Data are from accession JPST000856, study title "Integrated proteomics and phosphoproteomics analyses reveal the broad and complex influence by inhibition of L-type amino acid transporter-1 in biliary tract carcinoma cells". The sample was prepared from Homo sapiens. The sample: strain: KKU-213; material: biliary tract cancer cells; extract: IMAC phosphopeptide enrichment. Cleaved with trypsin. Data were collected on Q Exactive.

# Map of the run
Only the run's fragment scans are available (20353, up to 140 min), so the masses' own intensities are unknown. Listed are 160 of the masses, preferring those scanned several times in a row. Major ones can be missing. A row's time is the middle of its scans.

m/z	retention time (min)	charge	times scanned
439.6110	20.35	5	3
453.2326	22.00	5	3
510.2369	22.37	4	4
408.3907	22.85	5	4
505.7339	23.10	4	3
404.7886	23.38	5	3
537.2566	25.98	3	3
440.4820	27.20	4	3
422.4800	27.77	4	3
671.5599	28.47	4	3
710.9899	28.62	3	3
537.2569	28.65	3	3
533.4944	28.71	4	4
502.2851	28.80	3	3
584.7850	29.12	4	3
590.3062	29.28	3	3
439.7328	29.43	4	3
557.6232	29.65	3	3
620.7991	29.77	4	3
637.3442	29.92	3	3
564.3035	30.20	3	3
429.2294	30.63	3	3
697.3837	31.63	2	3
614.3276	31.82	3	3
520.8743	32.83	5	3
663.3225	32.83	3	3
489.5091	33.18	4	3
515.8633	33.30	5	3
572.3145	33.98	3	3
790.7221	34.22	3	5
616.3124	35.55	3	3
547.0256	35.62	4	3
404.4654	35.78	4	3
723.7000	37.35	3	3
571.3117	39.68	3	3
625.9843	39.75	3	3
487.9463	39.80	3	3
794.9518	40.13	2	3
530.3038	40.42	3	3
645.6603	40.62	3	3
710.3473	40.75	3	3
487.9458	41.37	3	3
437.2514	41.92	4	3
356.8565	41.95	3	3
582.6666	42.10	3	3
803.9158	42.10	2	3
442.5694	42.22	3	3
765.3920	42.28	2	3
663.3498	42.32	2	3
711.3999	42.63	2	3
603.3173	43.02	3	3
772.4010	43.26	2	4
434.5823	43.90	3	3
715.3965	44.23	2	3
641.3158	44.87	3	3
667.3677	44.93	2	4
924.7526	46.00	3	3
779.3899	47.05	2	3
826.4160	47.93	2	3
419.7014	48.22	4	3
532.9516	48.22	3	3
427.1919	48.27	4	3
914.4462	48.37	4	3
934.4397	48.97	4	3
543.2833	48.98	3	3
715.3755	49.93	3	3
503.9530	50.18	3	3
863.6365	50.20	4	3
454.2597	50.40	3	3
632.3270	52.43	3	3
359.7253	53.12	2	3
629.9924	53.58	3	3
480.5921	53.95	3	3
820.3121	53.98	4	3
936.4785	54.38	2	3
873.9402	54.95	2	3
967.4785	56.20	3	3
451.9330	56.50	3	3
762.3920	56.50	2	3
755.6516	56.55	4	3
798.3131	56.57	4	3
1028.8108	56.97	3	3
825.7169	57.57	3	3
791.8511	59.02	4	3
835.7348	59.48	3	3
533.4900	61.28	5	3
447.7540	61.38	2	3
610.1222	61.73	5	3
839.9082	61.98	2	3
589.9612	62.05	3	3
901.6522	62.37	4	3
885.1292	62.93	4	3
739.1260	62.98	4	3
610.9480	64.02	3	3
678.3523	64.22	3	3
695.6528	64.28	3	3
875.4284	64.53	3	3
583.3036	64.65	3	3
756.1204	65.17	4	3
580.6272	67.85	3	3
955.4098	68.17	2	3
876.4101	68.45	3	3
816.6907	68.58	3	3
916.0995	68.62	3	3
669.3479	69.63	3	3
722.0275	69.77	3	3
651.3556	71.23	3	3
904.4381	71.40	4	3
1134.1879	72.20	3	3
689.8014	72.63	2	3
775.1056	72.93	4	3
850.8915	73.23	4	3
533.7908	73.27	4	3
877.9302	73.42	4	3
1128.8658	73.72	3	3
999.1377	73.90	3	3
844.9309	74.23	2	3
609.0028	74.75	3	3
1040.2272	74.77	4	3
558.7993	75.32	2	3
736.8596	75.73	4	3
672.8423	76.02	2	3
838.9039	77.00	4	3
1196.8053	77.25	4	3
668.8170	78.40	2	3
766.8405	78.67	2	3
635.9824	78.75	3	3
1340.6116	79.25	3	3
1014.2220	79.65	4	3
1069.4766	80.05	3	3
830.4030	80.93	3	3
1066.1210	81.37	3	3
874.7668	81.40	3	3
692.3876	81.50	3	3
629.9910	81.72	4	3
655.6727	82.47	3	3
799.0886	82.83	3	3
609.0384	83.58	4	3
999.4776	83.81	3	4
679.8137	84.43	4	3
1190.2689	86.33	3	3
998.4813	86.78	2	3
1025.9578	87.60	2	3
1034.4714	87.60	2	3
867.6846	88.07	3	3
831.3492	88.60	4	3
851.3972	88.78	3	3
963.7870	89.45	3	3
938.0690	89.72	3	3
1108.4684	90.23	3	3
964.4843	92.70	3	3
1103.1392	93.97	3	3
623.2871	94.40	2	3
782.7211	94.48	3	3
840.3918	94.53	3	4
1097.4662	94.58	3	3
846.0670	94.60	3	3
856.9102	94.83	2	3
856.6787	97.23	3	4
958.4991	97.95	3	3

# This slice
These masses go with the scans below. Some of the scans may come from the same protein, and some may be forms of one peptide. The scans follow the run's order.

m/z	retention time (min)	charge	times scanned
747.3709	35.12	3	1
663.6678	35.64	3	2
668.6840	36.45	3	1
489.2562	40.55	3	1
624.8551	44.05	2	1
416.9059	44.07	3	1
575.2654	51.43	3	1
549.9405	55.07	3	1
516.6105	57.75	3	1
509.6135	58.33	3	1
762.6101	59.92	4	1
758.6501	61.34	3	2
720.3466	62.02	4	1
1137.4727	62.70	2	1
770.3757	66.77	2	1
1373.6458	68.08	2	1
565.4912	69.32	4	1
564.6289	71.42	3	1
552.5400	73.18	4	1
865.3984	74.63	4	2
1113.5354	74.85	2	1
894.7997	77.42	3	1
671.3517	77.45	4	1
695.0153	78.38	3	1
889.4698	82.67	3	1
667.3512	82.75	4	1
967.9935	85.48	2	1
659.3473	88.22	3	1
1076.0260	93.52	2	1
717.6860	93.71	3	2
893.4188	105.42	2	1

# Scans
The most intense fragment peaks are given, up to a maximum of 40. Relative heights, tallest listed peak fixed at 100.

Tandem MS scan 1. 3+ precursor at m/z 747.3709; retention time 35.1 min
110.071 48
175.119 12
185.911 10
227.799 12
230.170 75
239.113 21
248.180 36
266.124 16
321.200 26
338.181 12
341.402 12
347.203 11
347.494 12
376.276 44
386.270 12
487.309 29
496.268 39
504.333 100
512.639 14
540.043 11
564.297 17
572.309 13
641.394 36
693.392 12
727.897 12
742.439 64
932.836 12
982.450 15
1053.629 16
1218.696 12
Possible identities: {"(+229.16)-RTHS(+79.97)AGTS(+79.97)PTITHQK(+229.16)": 0.45, "(+229.16)-RT(+79.97)HSAGTS(+79.97)PTITHQK(+229.16)": 0.30, "(+229.16)-RTHS(+79.97)AGT(+79.97)SPTITHQK(+229.16)": 0.10, "(+229.16)-RT(+79.97)HSAGT(+79.97)SPTITHQK(+229.16)": 0.05}
Positional isomers that this scan does not fully resolve.
Protein: Insulin receptor substrate 1 (IRS1, P35568)
Peaks accounted for (first sequence): immonium H (110.07) | cleaved tag (230.17) | int TH (239.11) | int HQ (266.12) | y3^2 (321.20) | b4-H3PO4^2 (347.20) | y1 (376.28) | b1 (386.27) | y2-NH3 (487.31) | y2 (504.33) | y3 (641.39) | b4-H3PO4 (693.39) | y4 (742.44) | y7 (1053.63)

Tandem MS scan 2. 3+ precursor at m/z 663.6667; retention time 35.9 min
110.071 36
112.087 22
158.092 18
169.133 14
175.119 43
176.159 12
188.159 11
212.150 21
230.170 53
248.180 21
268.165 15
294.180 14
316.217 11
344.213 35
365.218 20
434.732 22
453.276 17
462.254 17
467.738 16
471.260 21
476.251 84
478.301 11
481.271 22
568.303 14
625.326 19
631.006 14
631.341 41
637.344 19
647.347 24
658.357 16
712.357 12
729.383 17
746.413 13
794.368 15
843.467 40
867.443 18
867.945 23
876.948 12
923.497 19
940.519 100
Possible identities: {"(+229.16)-NHSGSRT(+79.97)PPVALNSSR": 0.99}
Protein: Serine/arginine repetitive matrix protein 2 (SRRM2, Q9UQ35)
Peaks accounted for: immonium H (110.07) | immonium R-NH3 (112.09) | y1-NH3 (158.09) | y1 (175.12) | cleaved tag (230.17) | int PVA (268.17) | int PPV (294.18) | a1 (316.22) | b1 (344.21) | int PPVA (365.22) | b6^2 (434.73) | a2 (453.28) | y9-NH3^2 (462.25) | b7-H3PO4^2 (476.25) | int PPVAL (478.30) | b2 (481.27) | b3 (568.30) | b4 (625.33) | precursor-H3PO4^3 (631.01) | y6 (647.35) | b11-H3PO4^2 (658.36) | b5 (712.36) | y7-NH3 (729.38) | y7 (746.41) | y8 (843.47) | y9-NH3 (923.50) | y9 (940.52)

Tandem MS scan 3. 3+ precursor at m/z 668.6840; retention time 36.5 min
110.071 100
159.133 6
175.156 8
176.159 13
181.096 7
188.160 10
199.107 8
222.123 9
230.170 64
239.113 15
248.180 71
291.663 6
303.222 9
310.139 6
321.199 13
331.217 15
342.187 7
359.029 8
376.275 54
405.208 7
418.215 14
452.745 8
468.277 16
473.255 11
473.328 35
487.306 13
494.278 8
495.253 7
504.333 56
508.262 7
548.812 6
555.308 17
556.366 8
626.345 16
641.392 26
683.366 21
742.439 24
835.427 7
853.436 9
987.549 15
Possible identities: {"(+229.16)-THSAGTS(+79.97)PTITHQK(+229.16)": 0.55, "(+229.16)-THSAGT(+79.97)SPTITHQK(+229.16)": 0.25, "(+229.16)-THSAGTSPT(+79.97)ITHQK(+229.16)": 0.15}
Positional isomers that this scan does not fully resolve.
Protein: Insulin receptor substrate 1 (IRS1, P35568)
Peaks accounted for (first sequence): immonium H (110.07) | int PT-H2O (181.10) | int PT (199.11) | cleaved tag (230.17) | int TH (239.11) | a1 (303.22) | y3^2 (321.20) | b1 (331.22) | b5^2 (342.19) | y1 (376.28) | b2 (468.28) | y2-NH3 (487.31) | y2 (504.33) | b3 (555.31) | b4 (626.35) | y3 (641.39) | b5 (683.37) | y4 (742.44) | b7-H3PO4 (853.44)

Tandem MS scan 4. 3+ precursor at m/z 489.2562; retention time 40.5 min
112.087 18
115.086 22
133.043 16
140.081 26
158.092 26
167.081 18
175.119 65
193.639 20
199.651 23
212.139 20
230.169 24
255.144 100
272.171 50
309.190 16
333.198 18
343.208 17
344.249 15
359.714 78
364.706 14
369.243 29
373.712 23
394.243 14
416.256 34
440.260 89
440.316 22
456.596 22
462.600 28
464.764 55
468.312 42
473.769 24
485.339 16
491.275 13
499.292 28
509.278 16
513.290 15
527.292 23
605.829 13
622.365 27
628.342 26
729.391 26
Possible identities: {"(+229.16)-RVC(+57.02)TIS(+79.97)PAPR": 0.80, "(+229.16)-RVC(+57.02)T(+79.97)ISPAPR": 0.15}
Positional isomers that this scan does not fully resolve.
Protein: Protein CBFA2T2 (CBFA2T2, O43439)
Peaks accounted for (first sequence): immonium R-NH3 (112.09) | immonium C(cam) (133.04) | y1-NH3 (158.09) | y1 (175.12) | b1^2 (193.64) | cleaved tag (230.17) | y2-NH3 (255.14) | y2 (272.17) | y3 (343.21) | b4-H2O^2 (364.71) | b4^2 (373.71) | y4 (440.26) | precursor-H3PO4^3 (456.60) | b6-H3PO4^2 (464.76) | b2-NH3 (468.31) | b2 (485.34) | y5-H3PO4 (509.28) | b7-H3PO4^2 (513.29) | y6-H3PO4 (622.37) | b3-NH3 (628.34) | b4-NH3 (729.39)

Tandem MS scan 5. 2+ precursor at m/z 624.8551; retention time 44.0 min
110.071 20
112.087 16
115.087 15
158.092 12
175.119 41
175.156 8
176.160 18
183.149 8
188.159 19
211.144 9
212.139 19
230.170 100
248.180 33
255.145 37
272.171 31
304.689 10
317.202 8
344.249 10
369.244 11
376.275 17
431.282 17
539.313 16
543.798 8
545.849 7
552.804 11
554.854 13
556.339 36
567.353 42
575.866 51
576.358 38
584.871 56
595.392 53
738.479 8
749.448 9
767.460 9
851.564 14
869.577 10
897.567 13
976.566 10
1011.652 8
Possible identities: {"(+229.16)-SRT(+79.97)PLLPR": 0.99}
Protein: Serine/arginine repetitive matrix protein 2 (SRRM2, Q9UQ35)
Peaks accounted for: immonium R-NH3 (112.09) | y1-NH3 (158.09) | y1 (175.12) | cleaved tag (230.17) | y2-NH3 (255.15) | y2 (272.17) | b1 (317.20) | b3-H3PO4 (556.34) | precursor-H3PO4^2 (575.87) | y5 (595.39)

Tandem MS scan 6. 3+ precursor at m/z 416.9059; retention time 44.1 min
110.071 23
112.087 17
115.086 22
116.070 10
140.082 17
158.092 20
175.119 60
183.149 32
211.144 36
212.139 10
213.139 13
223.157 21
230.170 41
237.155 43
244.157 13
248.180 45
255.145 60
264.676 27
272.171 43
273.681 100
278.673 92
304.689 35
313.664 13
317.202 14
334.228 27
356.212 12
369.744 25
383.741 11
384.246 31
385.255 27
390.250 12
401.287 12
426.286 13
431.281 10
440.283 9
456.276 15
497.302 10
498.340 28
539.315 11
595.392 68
Same neutral mass as scan 5, in a different charge state and at about the same time. Shared peaks include scan 5's b1, y1, y2 and y5.
Possible identities: {"(+229.16)-SRT(+79.97)PLLPR": 0.99}
Protein: Serine/arginine repetitive matrix protein 2 (SRRM2, Q9UQ35)
Peaks accounted for: immonium R-NH3 (112.09) | y1-NH3 (158.09) | y1 (175.12) | int PL-CO (183.15) | int PL (211.14) | cleaved tag (230.17) | b2^2 (237.16) | y2-NH3 (255.15) | y2 (272.17) | b3-H3PO4^2 (278.67) | b1 (317.20) | b5-H3PO4^2 (383.74) | precursor-H3PO4^3 (384.25) | y3 (385.26) | b6-H3PO4^2 (440.28) | b2-NH3 (456.28) | y4 (498.34) | y5 (595.39)

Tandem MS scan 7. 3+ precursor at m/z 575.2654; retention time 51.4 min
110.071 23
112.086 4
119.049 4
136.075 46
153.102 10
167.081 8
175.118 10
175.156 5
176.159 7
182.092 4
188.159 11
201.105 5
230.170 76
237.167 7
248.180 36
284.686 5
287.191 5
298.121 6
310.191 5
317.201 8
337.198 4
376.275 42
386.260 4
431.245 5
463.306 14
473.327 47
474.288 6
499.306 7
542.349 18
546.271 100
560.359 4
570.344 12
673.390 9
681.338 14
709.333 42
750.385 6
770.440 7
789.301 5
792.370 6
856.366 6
Possible identities: {"(+229.16)-GSGDYM(+15.99)PMS(+79.97)PK(+229.16)": 0.99}
Protein: Insulin receptor substrate 1 (IRS1, P35568)
Peaks accounted for: immonium Y (136.08) | cleaved tag (230.17) | y2^2 (237.17) | b1 (287.19) | y4-H3PO4^2 (337.20) | y1 (376.28) | b3 (431.25) | y2 (473.33) | y3-H3PO4 (542.35) | b4 (546.27) | y4-H3PO4 (673.39) | a5 (681.34) | b5 (709.33) | y5-H3PO4 (770.44) | b6-CH4SO (792.37) | b6 (856.37)

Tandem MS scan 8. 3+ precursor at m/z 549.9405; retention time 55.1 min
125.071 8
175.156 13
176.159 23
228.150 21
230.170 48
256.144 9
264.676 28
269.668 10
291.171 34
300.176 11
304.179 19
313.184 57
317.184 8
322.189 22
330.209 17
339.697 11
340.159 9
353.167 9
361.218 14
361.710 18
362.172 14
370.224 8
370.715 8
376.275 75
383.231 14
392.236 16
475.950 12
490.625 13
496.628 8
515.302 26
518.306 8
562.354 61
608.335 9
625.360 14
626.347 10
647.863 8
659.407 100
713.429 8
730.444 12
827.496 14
Possible identities: {"(+229.16)-S(+79.97)RTS(+79.97)PAPWK(+229.16)": 0.85, "(+229.16)-S(+79.97)RT(+79.97)SPAPWK(+229.16)": 0.10}
Positional isomers that this scan does not fully resolve.
Protein: Serine/arginine repetitive matrix protein 2 (SRRM2, Q9UQ35)
Peaks accounted for (first sequence): b2-H3PO4^2 (228.15) | cleaved tag (230.17) | y3^2 (330.21) | b4-H3PO4^2 (362.17) | y1 (376.28) | y2 (562.35) | y3 (659.41) | y4 (730.44) | y5 (827.50)

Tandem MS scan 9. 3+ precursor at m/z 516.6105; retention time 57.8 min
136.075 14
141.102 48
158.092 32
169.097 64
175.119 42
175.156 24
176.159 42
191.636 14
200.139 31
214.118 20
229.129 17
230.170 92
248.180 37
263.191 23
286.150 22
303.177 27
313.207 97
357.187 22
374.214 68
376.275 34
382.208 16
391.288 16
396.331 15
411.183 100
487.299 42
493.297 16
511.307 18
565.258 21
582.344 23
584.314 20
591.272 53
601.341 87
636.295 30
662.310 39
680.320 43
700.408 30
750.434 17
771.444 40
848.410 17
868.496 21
Possible identities: {"(+229.16)-T(+79.97)PTAPAVNLAGAR": 0.99}
Protein: Serine/arginine repetitive matrix protein 2 (SRRM2, Q9UQ35)
Peaks accounted for: int AP-CO (141.10) | y1-NH3 (158.09) | int AP (169.10) | y1 (175.12) | int VN (214.12) | y2-NH3 (229.13) | cleaved tag (230.17) | y3-NH3 (286.15) | y3 (303.18) | y4-NH3 (357.19) | y4 (374.21) | int PAVN (382.21) | b1 (411.18) | y5 (487.30) | b3-H3PO4 (511.31) | b4-H3PO4 (582.34) | y6-NH3 (584.31) | b3-H2O (591.27) | y6 (601.34) | b4-H2O (662.31) | b4 (680.32) | y7 (700.41) | b6-H3PO4 (750.43) | y8 (771.44) | b6 (848.41) | y9 (868.50)

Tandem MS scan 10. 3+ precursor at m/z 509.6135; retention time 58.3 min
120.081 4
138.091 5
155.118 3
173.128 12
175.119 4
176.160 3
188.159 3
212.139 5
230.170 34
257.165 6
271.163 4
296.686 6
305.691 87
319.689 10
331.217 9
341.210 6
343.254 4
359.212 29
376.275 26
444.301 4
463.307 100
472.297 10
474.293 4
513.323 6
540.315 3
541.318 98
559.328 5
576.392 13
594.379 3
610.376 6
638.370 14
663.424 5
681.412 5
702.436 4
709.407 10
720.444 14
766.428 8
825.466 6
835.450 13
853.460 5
Possible identities: {"(+229.16)-ELS(+79.97)PAGSISK(+229.16)": 0.99}
Protein: Poly(A)-specific ribonuclease PARN (PARN, O95453)
Peaks accounted for: cleaved tag (230.17) | a1 (331.22) | b1 (359.21) | y1 (376.28) | a2 (444.30) | y2 (463.31) | b2 (472.30) | b3-H3PO4 (541.32) | y3 (576.39) | b4-H3PO4 (638.37) | y4 (663.42) | y5-H2O (702.44) | b5-H3PO4 (709.41) | y5 (720.44) | b6-H3PO4 (766.43) | b7-H3PO4 (853.46)

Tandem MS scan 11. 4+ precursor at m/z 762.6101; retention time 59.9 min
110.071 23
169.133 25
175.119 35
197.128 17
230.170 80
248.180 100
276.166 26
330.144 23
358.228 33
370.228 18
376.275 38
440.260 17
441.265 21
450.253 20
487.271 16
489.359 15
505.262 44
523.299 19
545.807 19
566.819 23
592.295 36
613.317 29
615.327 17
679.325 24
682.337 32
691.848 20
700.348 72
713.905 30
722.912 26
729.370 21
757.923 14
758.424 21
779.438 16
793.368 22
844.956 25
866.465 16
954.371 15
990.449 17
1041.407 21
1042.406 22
Possible identities: {"(+229.16)-AGM(+15.99)SSNQS(+79.97)ISS(+79.97)PVLDAVPRTPSRER": 0.15, "(+229.16)-AGM(+15.99)SSNQSISS(+79.97)PVLDAVPRT(+79.97)PSRER": 0.15, "(+229.16)-AGM(+15.99)SSNQSIS(+79.97)S(+79.97)PVLDAVPRTPSRER": 0.10, "(+229.16)-AGM(+15.99)SSNQSISS(+79.97)PVLDAVPRTPS(+79.97)RER": 0.10}
Positional isomers that this scan does not fully resolve.
Protein: Serine/arginine repetitive matrix protein 2 (SRRM2, Q9UQ35), if the peptide is right
Peaks accounted for (first sequence): y1 (175.12) | cleaved tag (230.17) | b2 (358.23) | b3-CH4SO (441.27) | b3 (505.26) | b4 (592.30) | b5-CH4SO (615.33) | b5 (679.33) | b6-CH4SO (729.37) | b6 (793.37) | b8-H3PO4 (990.45)

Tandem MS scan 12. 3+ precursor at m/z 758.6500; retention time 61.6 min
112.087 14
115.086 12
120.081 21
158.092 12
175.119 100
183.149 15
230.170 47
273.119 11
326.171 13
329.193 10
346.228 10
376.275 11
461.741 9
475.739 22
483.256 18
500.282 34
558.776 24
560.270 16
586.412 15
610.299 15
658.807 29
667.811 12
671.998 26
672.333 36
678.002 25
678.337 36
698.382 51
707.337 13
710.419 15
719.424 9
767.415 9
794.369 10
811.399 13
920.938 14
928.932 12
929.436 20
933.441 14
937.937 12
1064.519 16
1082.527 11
Possible identities: {"(+229.16)-M(+15.99)S(+79.97)C(+57.02)FS(+79.97)RPSMSPTPLDR": 0.20, "(+229.16)-MS(+79.97)C(+57.02)FSRPSM(+15.99)S(+79.97)PTPLDR": 0.15, "(+229.16)-MSC(+57.02)FS(+79.97)RPSM(+15.99)S(+79.97)PTPLDR": 0.10}
Positional isomers that this scan does not fully resolve.
Protein: Serine/arginine repetitive matrix protein 2 (SRRM2, Q9UQ35), if the peptide is right
Peaks accounted for (first sequence): immonium R-NH3 (112.09) | immonium F (120.08) | y1-NH3 (158.09) | y1 (175.12) | cleaved tag (230.17) | y2-NH3 (273.12) | int PLD (326.17) | y4-NH3 (483.26) | y4 (500.28) | y6 (698.38) | y7-H2O (767.42) | y10-H2O (1082.53)

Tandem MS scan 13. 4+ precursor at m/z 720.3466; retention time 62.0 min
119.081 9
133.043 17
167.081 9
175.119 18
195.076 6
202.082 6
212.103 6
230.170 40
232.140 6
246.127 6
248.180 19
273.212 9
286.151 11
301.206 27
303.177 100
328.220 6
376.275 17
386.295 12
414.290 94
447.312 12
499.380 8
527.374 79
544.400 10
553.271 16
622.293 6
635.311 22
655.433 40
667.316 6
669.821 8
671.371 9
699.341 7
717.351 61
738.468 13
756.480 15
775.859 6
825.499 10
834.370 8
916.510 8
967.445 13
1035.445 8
Possible identities: {"(+229.16)-ALIQTC(+57.02)LNSPDS(+79.97)PPRSDPTTDQR": 0.95}
Protein: Serum response factor (SRF, P11831)
Peaks accounted for: immonium C(cam) (133.04) | y1 (175.12) | int NS (202.08) | cleaved tag (230.17) | a1 (273.21) | y2-NH3 (286.15) | b1 (301.21) | y2 (303.18) | a2 (386.30) | b2 (414.29) | a3 (499.38) | b3 (527.37) | int PPRSD (553.27) | y11^2 (635.31) | b4 (655.43) | y12-H3PO4^2 (669.82) | y6-H2O (699.34) | y6 (717.35) | b5-H2O (738.47) | b5 (756.48) | y14-H3PO4^2 (775.86) | b6 (916.51)

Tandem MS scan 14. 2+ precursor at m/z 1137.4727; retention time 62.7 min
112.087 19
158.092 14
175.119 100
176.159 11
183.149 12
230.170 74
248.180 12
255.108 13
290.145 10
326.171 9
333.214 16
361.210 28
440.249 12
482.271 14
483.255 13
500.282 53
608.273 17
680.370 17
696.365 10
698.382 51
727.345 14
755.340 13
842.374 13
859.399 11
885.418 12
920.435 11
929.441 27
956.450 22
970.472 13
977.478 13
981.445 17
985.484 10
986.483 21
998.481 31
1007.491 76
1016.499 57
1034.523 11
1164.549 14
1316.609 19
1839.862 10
Possible identities: {"(+229.16)-MSC(+57.02)FSRPS(+79.97)M(+15.99)S(+79.97)PTPLDR": 0.85, "(+229.16)-MSC(+57.02)FSRPSM(+15.99)S(+79.97)PT(+79.97)PLDR": 0.10}
Positional isomers that this scan does not fully resolve.
Protein: Serine/arginine repetitive matrix protein 2 (SRRM2, Q9UQ35)
Peaks accounted for (first sequence): immonium R-NH3 (112.09) | y1-NH3 (158.09) | y1 (175.12) | cleaved tag (230.17) | y2 (290.15) | int PLD (326.17) | a1 (333.21) | b1 (361.21) | y4-H2O (482.27) | y4-NH3 (483.26) | y4 (500.28) | b3 (608.27) | y6-H2O (680.37) | y6 (698.38) | a4 (727.35) | b4 (755.34) | b5 (842.37) | a6 (970.47) | b6-NH3 (981.45) | b6 (998.48) | b8-H3PO4 (1164.55)

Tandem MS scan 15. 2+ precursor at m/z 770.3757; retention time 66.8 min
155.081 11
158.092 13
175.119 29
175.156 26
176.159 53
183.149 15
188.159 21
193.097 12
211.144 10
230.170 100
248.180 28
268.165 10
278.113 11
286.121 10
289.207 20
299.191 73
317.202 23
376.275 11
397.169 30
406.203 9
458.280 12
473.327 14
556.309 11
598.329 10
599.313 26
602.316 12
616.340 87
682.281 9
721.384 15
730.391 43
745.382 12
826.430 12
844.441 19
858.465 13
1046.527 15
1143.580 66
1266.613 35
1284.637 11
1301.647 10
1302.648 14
Possible identities: {"(+229.16)-S(+79.97)PGMLEPLGSSR": 0.99}
Protein: Serine/arginine repetitive matrix protein 2 (SRRM2, Q9UQ35)
Peaks accounted for: y1-NH3 (158.09) | y1 (175.12) | cleaved tag (230.17) | int PLG (268.17) | int PGM (286.12) | b1 (397.17) | y4 (406.20) | y6-H2O (598.33) | y6-NH3 (599.31) | y6 (616.34) | b4 (682.28) | precursor-H3PO4^2 (721.38) | y7 (745.38) | b6-H3PO4 (826.43) | y8 (858.47) | y10 (1046.53) | y11 (1143.58)

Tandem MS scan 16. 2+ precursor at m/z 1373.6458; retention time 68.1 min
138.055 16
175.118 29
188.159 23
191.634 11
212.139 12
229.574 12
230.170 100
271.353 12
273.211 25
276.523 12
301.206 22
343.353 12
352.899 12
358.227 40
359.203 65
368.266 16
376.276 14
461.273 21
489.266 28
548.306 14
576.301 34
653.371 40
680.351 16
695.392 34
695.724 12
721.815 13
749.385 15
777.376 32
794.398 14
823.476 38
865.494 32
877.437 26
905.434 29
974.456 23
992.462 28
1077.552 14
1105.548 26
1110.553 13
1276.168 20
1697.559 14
Possible identities: {"(+229.16)-AGMSSNQSISS(+79.97)PVLDAVPRT(+79.97)PSR": 0.55, "(+229.16)-AGMSSNQSIS(+79.97)SPVLDAVPRT(+79.97)PSR": 0.40}
Positional isomers that this scan does not fully resolve.
Protein: Serine/arginine repetitive matrix protein 2 (SRRM2, Q9UQ35)
Peaks accounted for (first sequence): y1 (175.12) | cleaved tag (230.17) | a1 (273.21) | b1 (301.21) | b2 (358.23) | y3 (359.20) | a3 (461.27) | b3 (489.27) | a4 (548.31) | b4 (576.30) | y6-H3PO4 (695.39) | b6 (777.38) | y8-H3PO4 (865.49) | a7 (877.44) | b7 (905.43) | b8-H2O (974.46) | b8 (992.46) | a9 (1077.55) | b9 (1105.55)

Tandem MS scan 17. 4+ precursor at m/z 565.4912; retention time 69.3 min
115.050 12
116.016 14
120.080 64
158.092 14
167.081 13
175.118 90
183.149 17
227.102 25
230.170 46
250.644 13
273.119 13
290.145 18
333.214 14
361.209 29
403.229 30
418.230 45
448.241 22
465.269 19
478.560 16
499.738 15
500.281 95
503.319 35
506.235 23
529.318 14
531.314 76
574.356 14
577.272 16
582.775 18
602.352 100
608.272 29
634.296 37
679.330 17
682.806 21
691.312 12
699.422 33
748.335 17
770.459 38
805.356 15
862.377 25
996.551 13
Possible identities: {"(+229.16)-MSC(+57.02)FSRPS(+79.97)MS(+79.97)PTPLDR as its M+1 isotope": 0.35, "(+229.16)-MSC(+57.02)FSRPSMS(+79.97)PT(+79.97)PLDR as its M+1 isotope": 0.30, "(+229.16)-MSC(+57.02)FSRPS(+79.97)MSPT(+79.97)PLDR as its M+1 isotope": 0.20, "(+229.16)-MSC(+57.02)FS(+79.97)RPSMS(+79.97)PTPLDR as its M+1 isotope": 0.05}
Positional isomers that this scan does not fully resolve.
Protein: Serine/arginine repetitive matrix protein 2 (SRRM2, Q9UQ35)
Peaks accounted for (first sequence): immonium F (120.08) | y1-NH3 (158.09) | y1 (175.12) | cleaved tag (230.17) | y4^2 (250.64) | y2-NH3 (273.12) | y2 (290.15) | a1 (333.21) | b1 (361.21) | y3 (403.23) | b2 (448.24) | b6^2 (499.74) | y4 (500.28) | b8-H3PO4^2 (582.78) | b3 (608.27)

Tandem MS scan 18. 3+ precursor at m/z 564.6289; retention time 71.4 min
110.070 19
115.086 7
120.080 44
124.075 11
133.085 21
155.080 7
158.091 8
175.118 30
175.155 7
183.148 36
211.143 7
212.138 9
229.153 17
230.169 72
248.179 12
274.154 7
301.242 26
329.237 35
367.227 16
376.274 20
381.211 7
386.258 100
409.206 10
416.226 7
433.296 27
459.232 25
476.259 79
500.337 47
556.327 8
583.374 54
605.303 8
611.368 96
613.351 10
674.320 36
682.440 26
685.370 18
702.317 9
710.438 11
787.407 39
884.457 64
Possible identities: {"(+229.16)-VGPQVPLS(+79.97)EPGFR": 0.99}
Protein: Epidermal growth factor receptor kinase substrate 8-like protein 2 (EPS8L2, Q9H6S3)
Peaks accounted for: immonium F (120.08) | int GP (155.08) | y1-NH3 (158.09) | y1 (175.12) | int PL-CO (183.15) | int PL (211.14) | cleaved tag (230.17) | a1 (301.24) | b1 (329.24) | b2 (386.26) | y4-NH3 (459.23) | y4 (476.26) | a4 (583.37) | y5 (605.30) | b4 (611.37) | y6-H3PO4 (674.32) | a5 (682.44) | int PQVPLS(+79.97) (702.32) | b5 (710.44) | y7-H3PO4 (787.41) | y8-H3PO4 (884.46)

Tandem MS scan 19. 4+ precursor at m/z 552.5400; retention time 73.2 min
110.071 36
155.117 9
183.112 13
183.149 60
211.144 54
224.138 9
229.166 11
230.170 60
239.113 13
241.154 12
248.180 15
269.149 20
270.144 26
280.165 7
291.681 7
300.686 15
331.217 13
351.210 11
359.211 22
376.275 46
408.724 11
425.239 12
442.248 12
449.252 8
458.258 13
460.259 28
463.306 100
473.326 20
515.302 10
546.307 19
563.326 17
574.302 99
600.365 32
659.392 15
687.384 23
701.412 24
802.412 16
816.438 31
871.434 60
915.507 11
Possible identities: {"(+229.16)-ETNLDS(+79.97)LPLVDTHSK(+229.16)": 0.99}
Protein: Vimentin (VIM, P08670)
Peaks accounted for: immonium H (110.07) | int LP-CO (183.15) | int LP (211.14) | cleaved tag (230.17) | int TH (239.11) | y3-H2O^2 (291.68) | y3^2 (300.69) | a1 (331.22) | y4^2 (351.21) | b1 (359.21) | y1 (376.28) | y5^2 (408.72) | int PLVD (425.24) | b2-H2O (442.25) | y6-H2O^2 (449.25) | y6^2 (458.26) | b2 (460.26) | y2 (463.31) | a3 (546.31) | y8^2 (563.33) | b3 (574.30) | y3 (600.37) | a4 (659.39) | b4 (687.38) | y4 (701.41) | b5 (802.41) | y5 (816.44) | b6-H3PO4 (871.43) | y6 (915.51)

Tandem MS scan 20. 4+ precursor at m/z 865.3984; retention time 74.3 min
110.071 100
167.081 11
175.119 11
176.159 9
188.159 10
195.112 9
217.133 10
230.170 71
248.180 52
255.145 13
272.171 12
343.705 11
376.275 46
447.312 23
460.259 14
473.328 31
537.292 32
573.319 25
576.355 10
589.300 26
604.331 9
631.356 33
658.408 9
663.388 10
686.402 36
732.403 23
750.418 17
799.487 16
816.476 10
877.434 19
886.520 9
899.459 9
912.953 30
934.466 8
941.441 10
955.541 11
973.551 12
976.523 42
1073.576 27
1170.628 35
Possible identities: {"(+229.16)-TEEPAS(+79.97)DK(+229.16)GS(+79.97)EAEAHMPPPFTPYVPR": 0.90}
Protein: Mechanosensitive cation channel TMEM63A (TMEM63A, O94886)
Peaks accounted for: immonium H (110.07) | y1 (175.12) | int PP (195.11) | cleaved tag (230.17) | y2-NH3 (255.15) | y2 (272.17) | b2 (460.26) | y9^2 (537.29) | b3 (589.30) | y5 (631.36) | y6 (732.40) | b7-H3PO4 (941.44) | y8 (976.52) | y9 (1073.58) | y10 (1170.63)

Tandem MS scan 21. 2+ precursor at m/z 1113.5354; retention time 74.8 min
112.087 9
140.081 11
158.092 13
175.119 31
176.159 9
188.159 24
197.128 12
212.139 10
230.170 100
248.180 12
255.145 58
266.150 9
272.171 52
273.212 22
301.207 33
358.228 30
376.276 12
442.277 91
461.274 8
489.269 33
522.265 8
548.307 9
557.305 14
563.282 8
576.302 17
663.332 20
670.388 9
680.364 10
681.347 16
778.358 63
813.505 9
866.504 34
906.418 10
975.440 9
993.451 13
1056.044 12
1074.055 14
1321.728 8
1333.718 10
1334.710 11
Possible identities: {"(+229.16)-AGMSSNQSISS(+79.97)PVLDAVPR as its M+1 isotope": 0.70, "(+229.16)-AGMSSNQSIS(+79.97)SPVLDAVPR as its M+1 isotope": 0.15, "(+229.16)-AGMSSNQS(+79.97)ISSPVLDAVPR as its M+1 isotope": 0.05}
Positional isomers that this scan does not fully resolve.
Protein: Serine/arginine repetitive matrix protein 2 (SRRM2, Q9UQ35)
Peaks accounted for (first sequence): immonium R-NH3 (112.09) | y1-NH3 (158.09) | y1 (175.12) | int PV (197.13) | cleaved tag (230.17) | y2-NH3 (255.15) | y2 (272.17) | a1 (273.21) | b1 (301.21) | b2 (358.23) | y4 (442.28) | a3 (461.27) | b3 (489.27) | a4 (548.31) | y5 (557.31) | b4 (576.30) | b5 (663.33) | y6 (670.39) | y8 (866.50) | b8-NH3 (975.44)

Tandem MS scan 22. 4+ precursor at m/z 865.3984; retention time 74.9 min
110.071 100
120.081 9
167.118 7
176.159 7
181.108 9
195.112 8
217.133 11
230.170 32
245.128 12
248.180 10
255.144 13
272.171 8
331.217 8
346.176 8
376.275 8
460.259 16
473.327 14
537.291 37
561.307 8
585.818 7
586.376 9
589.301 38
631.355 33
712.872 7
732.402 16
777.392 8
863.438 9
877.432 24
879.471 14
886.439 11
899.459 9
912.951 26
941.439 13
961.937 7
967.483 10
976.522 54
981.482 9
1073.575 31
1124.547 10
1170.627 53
Same precursor as scan 20. Shared peaks include that scan's b3, y2, y5, y6, y8, y9, y9^2 and y10.
Possible identities: {"(+229.16)-TEEPAS(+79.97)DK(+229.16)GS(+79.97)EAEAHMPPPFTPYVPR": 0.90}
Protein: Mechanosensitive cation channel TMEM63A (TMEM63A, O94886)
Peaks accounted for: immonium H (110.07) | immonium F (120.08) | int PP-CO (167.12) | int PP (195.11) | int PF-CO (217.13) | cleaved tag (230.17) | int PF (245.13) | y2-NH3 (255.14) | y2 (272.17) | b1 (331.22) | int PFT (346.18) | b2 (460.26) | y9^2 (537.29) | a3 (561.31) | y10^2 (585.82) | b3 (589.30) | y5 (631.36) | y6 (732.40) | y7 (879.47) | b7-H3PO4 (941.44) | b14-H3PO4^2 (961.94) | y8 (976.52) | y9 (1073.58) | y10 (1170.63)

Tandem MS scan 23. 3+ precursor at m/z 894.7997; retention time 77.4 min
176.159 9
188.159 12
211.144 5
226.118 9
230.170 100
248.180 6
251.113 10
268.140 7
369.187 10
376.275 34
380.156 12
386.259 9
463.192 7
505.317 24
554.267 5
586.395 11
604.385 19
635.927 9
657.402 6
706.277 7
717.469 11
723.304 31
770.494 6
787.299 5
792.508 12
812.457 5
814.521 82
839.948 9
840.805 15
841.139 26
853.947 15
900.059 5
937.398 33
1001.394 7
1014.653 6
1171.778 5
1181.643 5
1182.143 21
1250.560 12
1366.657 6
Possible identities: {"(+42.01)-S(+79.97)REM(+15.99)QDVDLAEVK(+229.16)PLVEK(+229.16)": 0.99}
Protein: Protein NDRG1 (NDRG1, Q92597)
Peaks accounted for: cleaved tag (230.17) | b2-H3PO4 (268.14) | y1 (376.28) | y2 (505.32) | y6^2 (586.40) | y3 (604.39) | y7^2 (635.93) | y4 (717.47) | b6-H3PO4 (787.30) | y10^2 (792.51) | y5 (814.52) | b8-H3PO4 (1001.39) | y6 (1171.78)

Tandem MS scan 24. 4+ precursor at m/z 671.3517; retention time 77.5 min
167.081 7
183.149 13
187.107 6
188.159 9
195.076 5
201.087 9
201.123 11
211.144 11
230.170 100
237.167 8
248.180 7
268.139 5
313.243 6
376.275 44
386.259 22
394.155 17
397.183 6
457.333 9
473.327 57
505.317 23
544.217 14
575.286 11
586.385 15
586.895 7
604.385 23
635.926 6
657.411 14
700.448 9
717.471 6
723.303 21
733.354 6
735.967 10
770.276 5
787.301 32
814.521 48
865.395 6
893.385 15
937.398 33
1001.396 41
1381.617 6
Same neutral mass as scan 23, at another charge and at about the same time. Shared peaks include scan 23's y1, y2, y3, y4, y5 and y7^2.
Possible identities: {"(+42.01)-S(+79.97)REM(+15.99)QDVDLAEVK(+229.16)PLVEK(+229.16)": 0.99}
Protein: Protein NDRG1 (NDRG1, Q92597)
Peaks accounted for: int PL-CO (183.15) | int AE (201.09) | int PL (211.14) | cleaved tag (230.17) | b2-H3PO4 (268.14) | y1 (376.28) | b6-H3PO4^2 (394.16) | b3-H3PO4 (397.18) | int VK(+229.16) (457.33) | y2 (505.32) | b4-H3PO4 (544.22) | y3 (604.39) | y7^2 (635.93) | int AEVK(+229.16) (657.41) | y8^2 (700.45) | y4 (717.47) | y9^2 (735.97) | b6-H3PO4 (787.30) | y5 (814.52) | b8-H3PO4 (1001.40)

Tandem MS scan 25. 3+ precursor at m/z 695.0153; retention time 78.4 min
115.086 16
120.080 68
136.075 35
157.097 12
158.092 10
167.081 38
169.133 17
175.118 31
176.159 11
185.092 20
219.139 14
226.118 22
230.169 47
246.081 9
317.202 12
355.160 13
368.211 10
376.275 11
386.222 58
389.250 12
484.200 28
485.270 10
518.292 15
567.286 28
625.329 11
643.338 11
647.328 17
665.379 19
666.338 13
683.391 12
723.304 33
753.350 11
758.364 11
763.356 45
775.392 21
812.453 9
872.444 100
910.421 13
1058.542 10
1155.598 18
Possible identities: {"(+229.16)-SS(+79.97)PLSFPSVPQEETLR": 0.98}
Protein: Zinc finger protein 777 (ZNF777, Q9ULD5)
Peaks accounted for: immonium F (120.08) | int PS-CO (157.10) | y1-NH3 (158.09) | int PS-H2O (167.08) | y1 (175.12) | int PS (185.09) | int PQ (226.12) | cleaved tag (230.17) | b1 (317.20) | int PQE (355.16) | b2-H3PO4 (386.22) | y3 (389.25) | b2 (484.20) | y4 (518.29) | y5 (647.33) | b5-H3PO4 (683.39) | y6-NH3 (758.36) | b5-H2O (763.36) | y6 (775.39) | y7 (872.44) | b6-H2O (910.42) | y9 (1058.54) | y10 (1155.60)

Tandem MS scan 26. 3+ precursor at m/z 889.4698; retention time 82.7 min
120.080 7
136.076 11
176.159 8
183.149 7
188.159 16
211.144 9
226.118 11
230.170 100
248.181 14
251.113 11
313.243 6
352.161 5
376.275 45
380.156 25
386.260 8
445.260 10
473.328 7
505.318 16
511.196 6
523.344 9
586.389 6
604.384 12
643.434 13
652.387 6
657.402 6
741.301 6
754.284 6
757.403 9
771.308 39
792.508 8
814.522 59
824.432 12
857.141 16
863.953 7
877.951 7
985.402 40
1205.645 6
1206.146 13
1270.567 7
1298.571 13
Against scan 23, the neutral mass is about 15.99 Da lighter. The peaks in common include that scan's y1, y2, y3, y5, y6^2 and y10^2.
Possible identities: {"(+42.01)-S(+79.97)REMQDVDLAEVK(+229.16)PLVEK(+229.16)": 0.90}
Protein: Protein NDRG1 (NDRG1, Q92597)
Peaks accounted for: cleaved tag (230.17) | y1 (376.28) | y2 (505.32) | y6^2 (586.39) | y3 (604.38) | b6-H3PO4 (771.31) | y10^2 (792.51) | y5 (814.52) | b13-H3PO4^2 (877.95) | b8-H3PO4 (985.40) | b11-H3PO4 (1298.57)

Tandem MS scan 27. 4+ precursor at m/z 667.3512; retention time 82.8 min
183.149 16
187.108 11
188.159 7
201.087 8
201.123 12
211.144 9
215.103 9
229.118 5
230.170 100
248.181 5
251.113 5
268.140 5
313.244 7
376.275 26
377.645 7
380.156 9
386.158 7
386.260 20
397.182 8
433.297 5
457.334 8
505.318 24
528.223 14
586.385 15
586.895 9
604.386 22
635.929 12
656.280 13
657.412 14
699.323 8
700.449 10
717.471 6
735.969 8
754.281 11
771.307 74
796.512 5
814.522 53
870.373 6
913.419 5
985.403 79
Same neutral mass as scan 26, in a different charge state and at about the same time. Recurring here: that scan's y1, y2, y3 and y5.
Possible identities: {"(+42.01)-S(+79.97)REMQDVDLAEVK(+229.16)PLVEK(+229.16)": 0.99}
Protein: Protein NDRG1 (NDRG1, Q92597)
Peaks accounted for: int PL-CO (183.15) | int DV-CO (187.11) | int AE (201.09) | int DL-CO (201.12) | int PL (211.14) | int DV (215.10) | int DL (229.12) | cleaved tag (230.17) | b2-H3PO4 (268.14) | y1 (376.28) | b6-H3PO4^2 (386.16) | b3-H3PO4 (397.18) | int VK(+229.16) (457.33) | y2 (505.32) | b4-H3PO4 (528.22) | y3 (604.39) | y7^2 (635.93) | b5-H3PO4 (656.28) | int AEVK(+229.16) (657.41) | b12-H3PO4^2 (699.32) | y8^2 (700.45) | y4 (717.47) | y9^2 (735.97) | b6-H3PO4 (771.31) | y5-H2O (796.51) | y5 (814.52) | b7-H3PO4 (870.37) | b8-H3PO4 (985.40)

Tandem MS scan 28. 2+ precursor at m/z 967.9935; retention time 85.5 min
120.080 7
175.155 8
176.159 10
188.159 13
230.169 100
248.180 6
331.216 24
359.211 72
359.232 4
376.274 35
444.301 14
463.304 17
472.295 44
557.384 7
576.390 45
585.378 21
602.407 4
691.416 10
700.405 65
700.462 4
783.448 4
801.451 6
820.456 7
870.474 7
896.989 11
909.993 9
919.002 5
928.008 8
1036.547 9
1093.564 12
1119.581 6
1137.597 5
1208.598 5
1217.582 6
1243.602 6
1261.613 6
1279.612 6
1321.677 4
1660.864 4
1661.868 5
Possible identities: {"(+229.16)-ELLDTS(+79.97)FEDLSK(+229.16)": 0.98}
Protein: Ribonuclease P protein subunit p38 (RPP38, P78345)
Peaks accounted for: immonium F (120.08) | cleaved tag (230.17) | a1 (331.22) | b1 (359.21) | y1 (376.27) | a2 (444.30) | y2 (463.30) | b2 (472.30) | a3 (557.38) | y3 (576.39) | b3 (585.38) | y4 (691.42) | b4 (700.41) | b5-H2O (783.45) | b5 (801.45) | y5 (820.46) | b6-H3PO4 (870.47) | precursor-H3PO4^2 (919.00) | y7-H3PO4 (1036.55) | y8-H3PO4 (1137.60) | b9-H3PO4 (1261.61)

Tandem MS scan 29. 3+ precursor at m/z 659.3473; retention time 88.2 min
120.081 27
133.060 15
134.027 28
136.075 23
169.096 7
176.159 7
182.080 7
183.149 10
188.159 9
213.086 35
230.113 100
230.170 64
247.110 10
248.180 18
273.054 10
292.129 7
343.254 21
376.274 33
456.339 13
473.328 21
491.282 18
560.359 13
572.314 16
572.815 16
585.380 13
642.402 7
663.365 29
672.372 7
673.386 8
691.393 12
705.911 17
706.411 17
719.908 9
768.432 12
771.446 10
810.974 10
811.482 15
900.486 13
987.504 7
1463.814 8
Possible identities: {"(+229.16)-LLEGEESRIS(+79.97)LPLPN": 0.98}
Protein: Vimentin (VIM, P08670)
Peaks accounted for: y1 (133.06) | y2-NH3 (213.09) | y2 (230.11) | cleaved tag (230.17) | b1 (343.25) | b2 (456.34) | b8^2 (572.31) | b8^2 M+1 (572.82) | b3 (585.38) | b4 (642.40) | b10-H3PO4^2 (663.37) | b11-H3PO4^2 (719.91) | b12-H3PO4^2 (768.43) | b5 (771.45) | b6 (900.49)

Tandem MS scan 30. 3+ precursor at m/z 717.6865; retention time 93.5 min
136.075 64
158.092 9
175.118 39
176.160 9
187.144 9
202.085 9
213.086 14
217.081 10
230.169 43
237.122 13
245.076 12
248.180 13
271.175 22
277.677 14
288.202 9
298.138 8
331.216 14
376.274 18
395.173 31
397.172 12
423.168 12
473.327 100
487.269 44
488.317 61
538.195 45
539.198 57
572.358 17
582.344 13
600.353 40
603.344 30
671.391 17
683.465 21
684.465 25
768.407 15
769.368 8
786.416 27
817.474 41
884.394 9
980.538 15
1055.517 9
Possible identities: {"(+229.16)-TSS(+79.97)IADEGTYTLDSILR": 0.60, "(+229.16)-TS(+79.97)SIADEGTYTLDSILR": 0.40}
Positional isomers that this scan does not fully resolve.
Protein: Unconventional myosin-Va (MYO5A, Q9Y4I1)
Peaks accounted for (first sequence): immonium Y (136.08) | y1-NH3 (158.09) | y1 (175.12) | int DE-CO (217.08) | cleaved tag (230.17) | int DE (245.08) | y2-NH3 (271.18) | y2 (288.20) | b1 (331.22) | b3-H3PO4 (487.27) | y4 (488.32) | b4-H3PO4 (600.35) | y5 (603.34) | b5-H3PO4 (671.39) | b5 (769.37) | b6-H3PO4 (786.42) | y7 (817.47) | b6 (884.39) | y8 (980.54)

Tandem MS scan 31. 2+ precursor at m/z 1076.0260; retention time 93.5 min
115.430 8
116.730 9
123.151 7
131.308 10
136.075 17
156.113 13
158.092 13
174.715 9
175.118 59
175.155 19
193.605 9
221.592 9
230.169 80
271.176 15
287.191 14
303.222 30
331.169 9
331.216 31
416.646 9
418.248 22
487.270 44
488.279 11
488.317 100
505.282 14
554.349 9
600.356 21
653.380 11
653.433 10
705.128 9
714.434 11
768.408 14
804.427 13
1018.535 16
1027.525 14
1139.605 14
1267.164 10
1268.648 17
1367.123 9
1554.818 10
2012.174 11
Possible identities: {"(+229.16)-TSSIADEGTY(+79.97)TLDSILR": 0.35, "(+229.16)-TSSIADEGT(+79.97)YTLDSILR": 0.30, "(+229.16)-TSSIADEGTYT(+79.97)LDSILR": 0.20}
Positional isomers that this scan does not fully resolve.
Protein: Unconventional myosin-Va (MYO5A, Q9Y4I1)
Peaks accounted for (first sequence): immonium Y (136.08) | y1-NH3 (158.09) | y1 (175.12) | cleaved tag (230.17) | y2-NH3 (271.18) | a1 (303.22) | b1 (331.22) | b2 (418.25) | b3-H2O (487.27) | y4 (488.32) | b3 (505.28) | b4-H2O (600.36) | b6 (804.43)

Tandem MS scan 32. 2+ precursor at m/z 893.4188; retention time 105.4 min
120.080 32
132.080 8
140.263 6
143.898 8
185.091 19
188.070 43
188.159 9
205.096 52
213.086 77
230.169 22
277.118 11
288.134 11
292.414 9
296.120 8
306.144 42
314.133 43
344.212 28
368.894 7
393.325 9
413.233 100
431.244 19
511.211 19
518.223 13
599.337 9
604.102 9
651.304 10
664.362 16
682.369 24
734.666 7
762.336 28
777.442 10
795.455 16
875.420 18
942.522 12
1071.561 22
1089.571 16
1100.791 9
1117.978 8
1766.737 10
Possible identities: {"(+229.16)-NS(+79.97)PATLFEVPDTW": 0.85, "(+229.16)-NSPAT(+79.97)LFEVPDTW": 0.15}
Positional isomers that this scan does not fully resolve.
Protein: Poly(A)-specific ribonuclease PARN (PARN, O95453)
Peaks accounted for (first sequence): immonium F (120.08) | int PD-CO (185.09) | y1 (205.10) | int PD (213.09) | cleaved tag (230.17) | int FE (277.12) | y2-H2O (288.13) | y2 (306.14) | int PDT (314.13) | b1 (344.21) | b2-H3PO4 (413.23) | b2 (511.21) | y4 (518.22) | b5-H3PO4 (682.37) | b5-H2O (762.34) | b6-H3PO4 (795.46) | b6-H2O (875.42) | b7-H3PO4 (942.52) | b8-H3PO4 (1071.56)

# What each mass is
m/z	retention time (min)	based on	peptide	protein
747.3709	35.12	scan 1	(+229.16)-RTHS(+79.97)AGTS(+79.97)PTITHQK(+229.16) (site uncertain)	IRS1
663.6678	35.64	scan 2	(+229.16)-NHSGSRT(+79.97)PPVALNSSR	SRRM2
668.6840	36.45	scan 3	(+229.16)-THSAGTS(+79.97)PTITHQK(+229.16) (site uncertain)	IRS1
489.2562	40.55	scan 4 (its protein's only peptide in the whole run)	(+229.16)-RVC(+57.02)TIS(+79.97)PAPR (site uncertain)	CBFA2T2 (rests on one peptide)
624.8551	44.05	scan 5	(+229.16)-SRT(+79.97)PLLPR	SRRM2
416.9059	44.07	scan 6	(+229.16)-SRT(+79.97)PLLPR	SRRM2
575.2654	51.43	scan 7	(+229.16)-GSGDYM(+15.99)PMS(+79.97)PK(+229.16)	IRS1
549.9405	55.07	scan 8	(+229.16)-S(+79.97)RTS(+79.97)PAPWK(+229.16) (site uncertain)	SRRM2
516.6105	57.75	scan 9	(+229.16)-T(+79.97)PTAPAVNLAGAR	SRRM2
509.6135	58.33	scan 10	(+229.16)-ELS(+79.97)PAGSISK(+229.16)	PARN
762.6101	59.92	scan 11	(+229.16)-AGM(+15.99)SSNQS(+79.97)ISS(+79.97)PVLDAVPRTPSRER (only a guess)	SRRM2, if the peptide is right
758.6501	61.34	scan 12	(+229.16)-M(+15.99)S(+79.97)C(+57.02)FS(+79.97)RPSMSPTPLDR (only a guess)	SRRM2, if the peptide is right
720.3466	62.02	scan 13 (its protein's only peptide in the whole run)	(+229.16)-ALIQTC(+57.02)LNSPDS(+79.97)PPRSDPTTDQR	SRF (rests on one peptide)
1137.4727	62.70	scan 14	(+229.16)-MSC(+57.02)FSRPS(+79.97)M(+15.99)S(+79.97)PTPLDR (site uncertain)	SRRM2
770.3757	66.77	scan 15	(+229.16)-S(+79.97)PGMLEPLGSSR	SRRM2
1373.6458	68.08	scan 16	(+229.16)-AGMSSNQSISS(+79.97)PVLDAVPRT(+79.97)PSR (site uncertain)	SRRM2
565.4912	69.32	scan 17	(+229.16)-MSC(+57.02)FSRPS(+79.97)MS(+79.97)PTPLDR as its M+1 isotope (site uncertain)	SRRM2
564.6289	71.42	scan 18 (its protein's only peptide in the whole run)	(+229.16)-VGPQVPLS(+79.97)EPGFR	EPS8L2 (rests on one peptide)
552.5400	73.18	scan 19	(+229.16)-ETNLDS(+79.97)LPLVDTHSK(+229.16)	VIM
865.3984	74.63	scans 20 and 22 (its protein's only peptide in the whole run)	(+229.16)-TEEPAS(+79.97)DK(+229.16)GS(+79.97)EAEAHMPPPFTPYVPR	TMEM63A (rests on one peptide)
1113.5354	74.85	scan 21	(+229.16)-AGMSSNQSISS(+79.97)PVLDAVPR as its M+1 isotope (site uncertain)	SRRM2
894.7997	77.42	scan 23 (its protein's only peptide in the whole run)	(+42.01)-S(+79.97)REM(+15.99)QDVDLAEVK(+229.16)PLVEK(+229.16)	NDRG1 (rests on one peptide)
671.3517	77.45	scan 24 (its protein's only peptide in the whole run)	(+42.01)-S(+79.97)REM(+15.99)QDVDLAEVK(+229.16)PLVEK(+229.16)	NDRG1 (rests on one peptide)
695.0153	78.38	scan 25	(+229.16)-SS(+79.97)PLSFPSVPQEETLR	ZNF777
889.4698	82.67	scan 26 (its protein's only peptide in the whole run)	(+42.01)-S(+79.97)REMQDVDLAEVK(+229.16)PLVEK(+229.16)	NDRG1 (rests on one peptide)
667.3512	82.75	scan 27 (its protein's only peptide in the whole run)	(+42.01)-S(+79.97)REMQDVDLAEVK(+229.16)PLVEK(+229.16)	NDRG1 (rests on one peptide)
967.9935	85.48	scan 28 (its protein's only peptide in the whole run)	(+229.16)-ELLDTS(+79.97)FEDLSK(+229.16)	RPP38 (rests on one peptide)
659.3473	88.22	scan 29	(+229.16)-LLEGEESRIS(+79.97)LPLPN	VIM
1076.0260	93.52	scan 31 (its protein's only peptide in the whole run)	(+229.16)-TSSIADEGTY(+79.97)TLDSILR (site uncertain)	MYO5A (rests on one peptide)
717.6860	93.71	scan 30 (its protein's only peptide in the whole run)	(+229.16)-TSS(+79.97)IADEGTYTLDSILR (site uncertain)	MYO5A (rests on one peptide)
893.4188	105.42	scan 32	(+229.16)-NS(+79.97)PATLFEVPDTW (site uncertain)	PARN

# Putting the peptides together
- Scans 1, 3 and 7: 3 peptides of Insulin receptor substrate 1 (IRS1, P35568). These scans cover residues 524-538 and 628-638 of its 1242 residues.
- Scans 2, 5, 6, 8, 9, 14, 15, 16, 17 and 21: 8 peptides of Serine/arginine repetitive matrix protein 2 (SRRM2, Q9UQ35). These scans cover residues 1394-1416, 1854-1862, 2032-2039, 2098-2129, 2132-2143 and 2289-2301 of its 2752 residues. Scans 11 and 12 may belong here too.
- Scans 10 and 32: 2 peptides of Poly(A)-specific ribonuclease PARN (PARN, O95453). These scans cover residues 617-639 of its 639 residues.
- Scans 19 and 29: 2 peptides of Vimentin (VIM, P08670). These scans cover residues 403-417 and 425-439 of its 466 residues.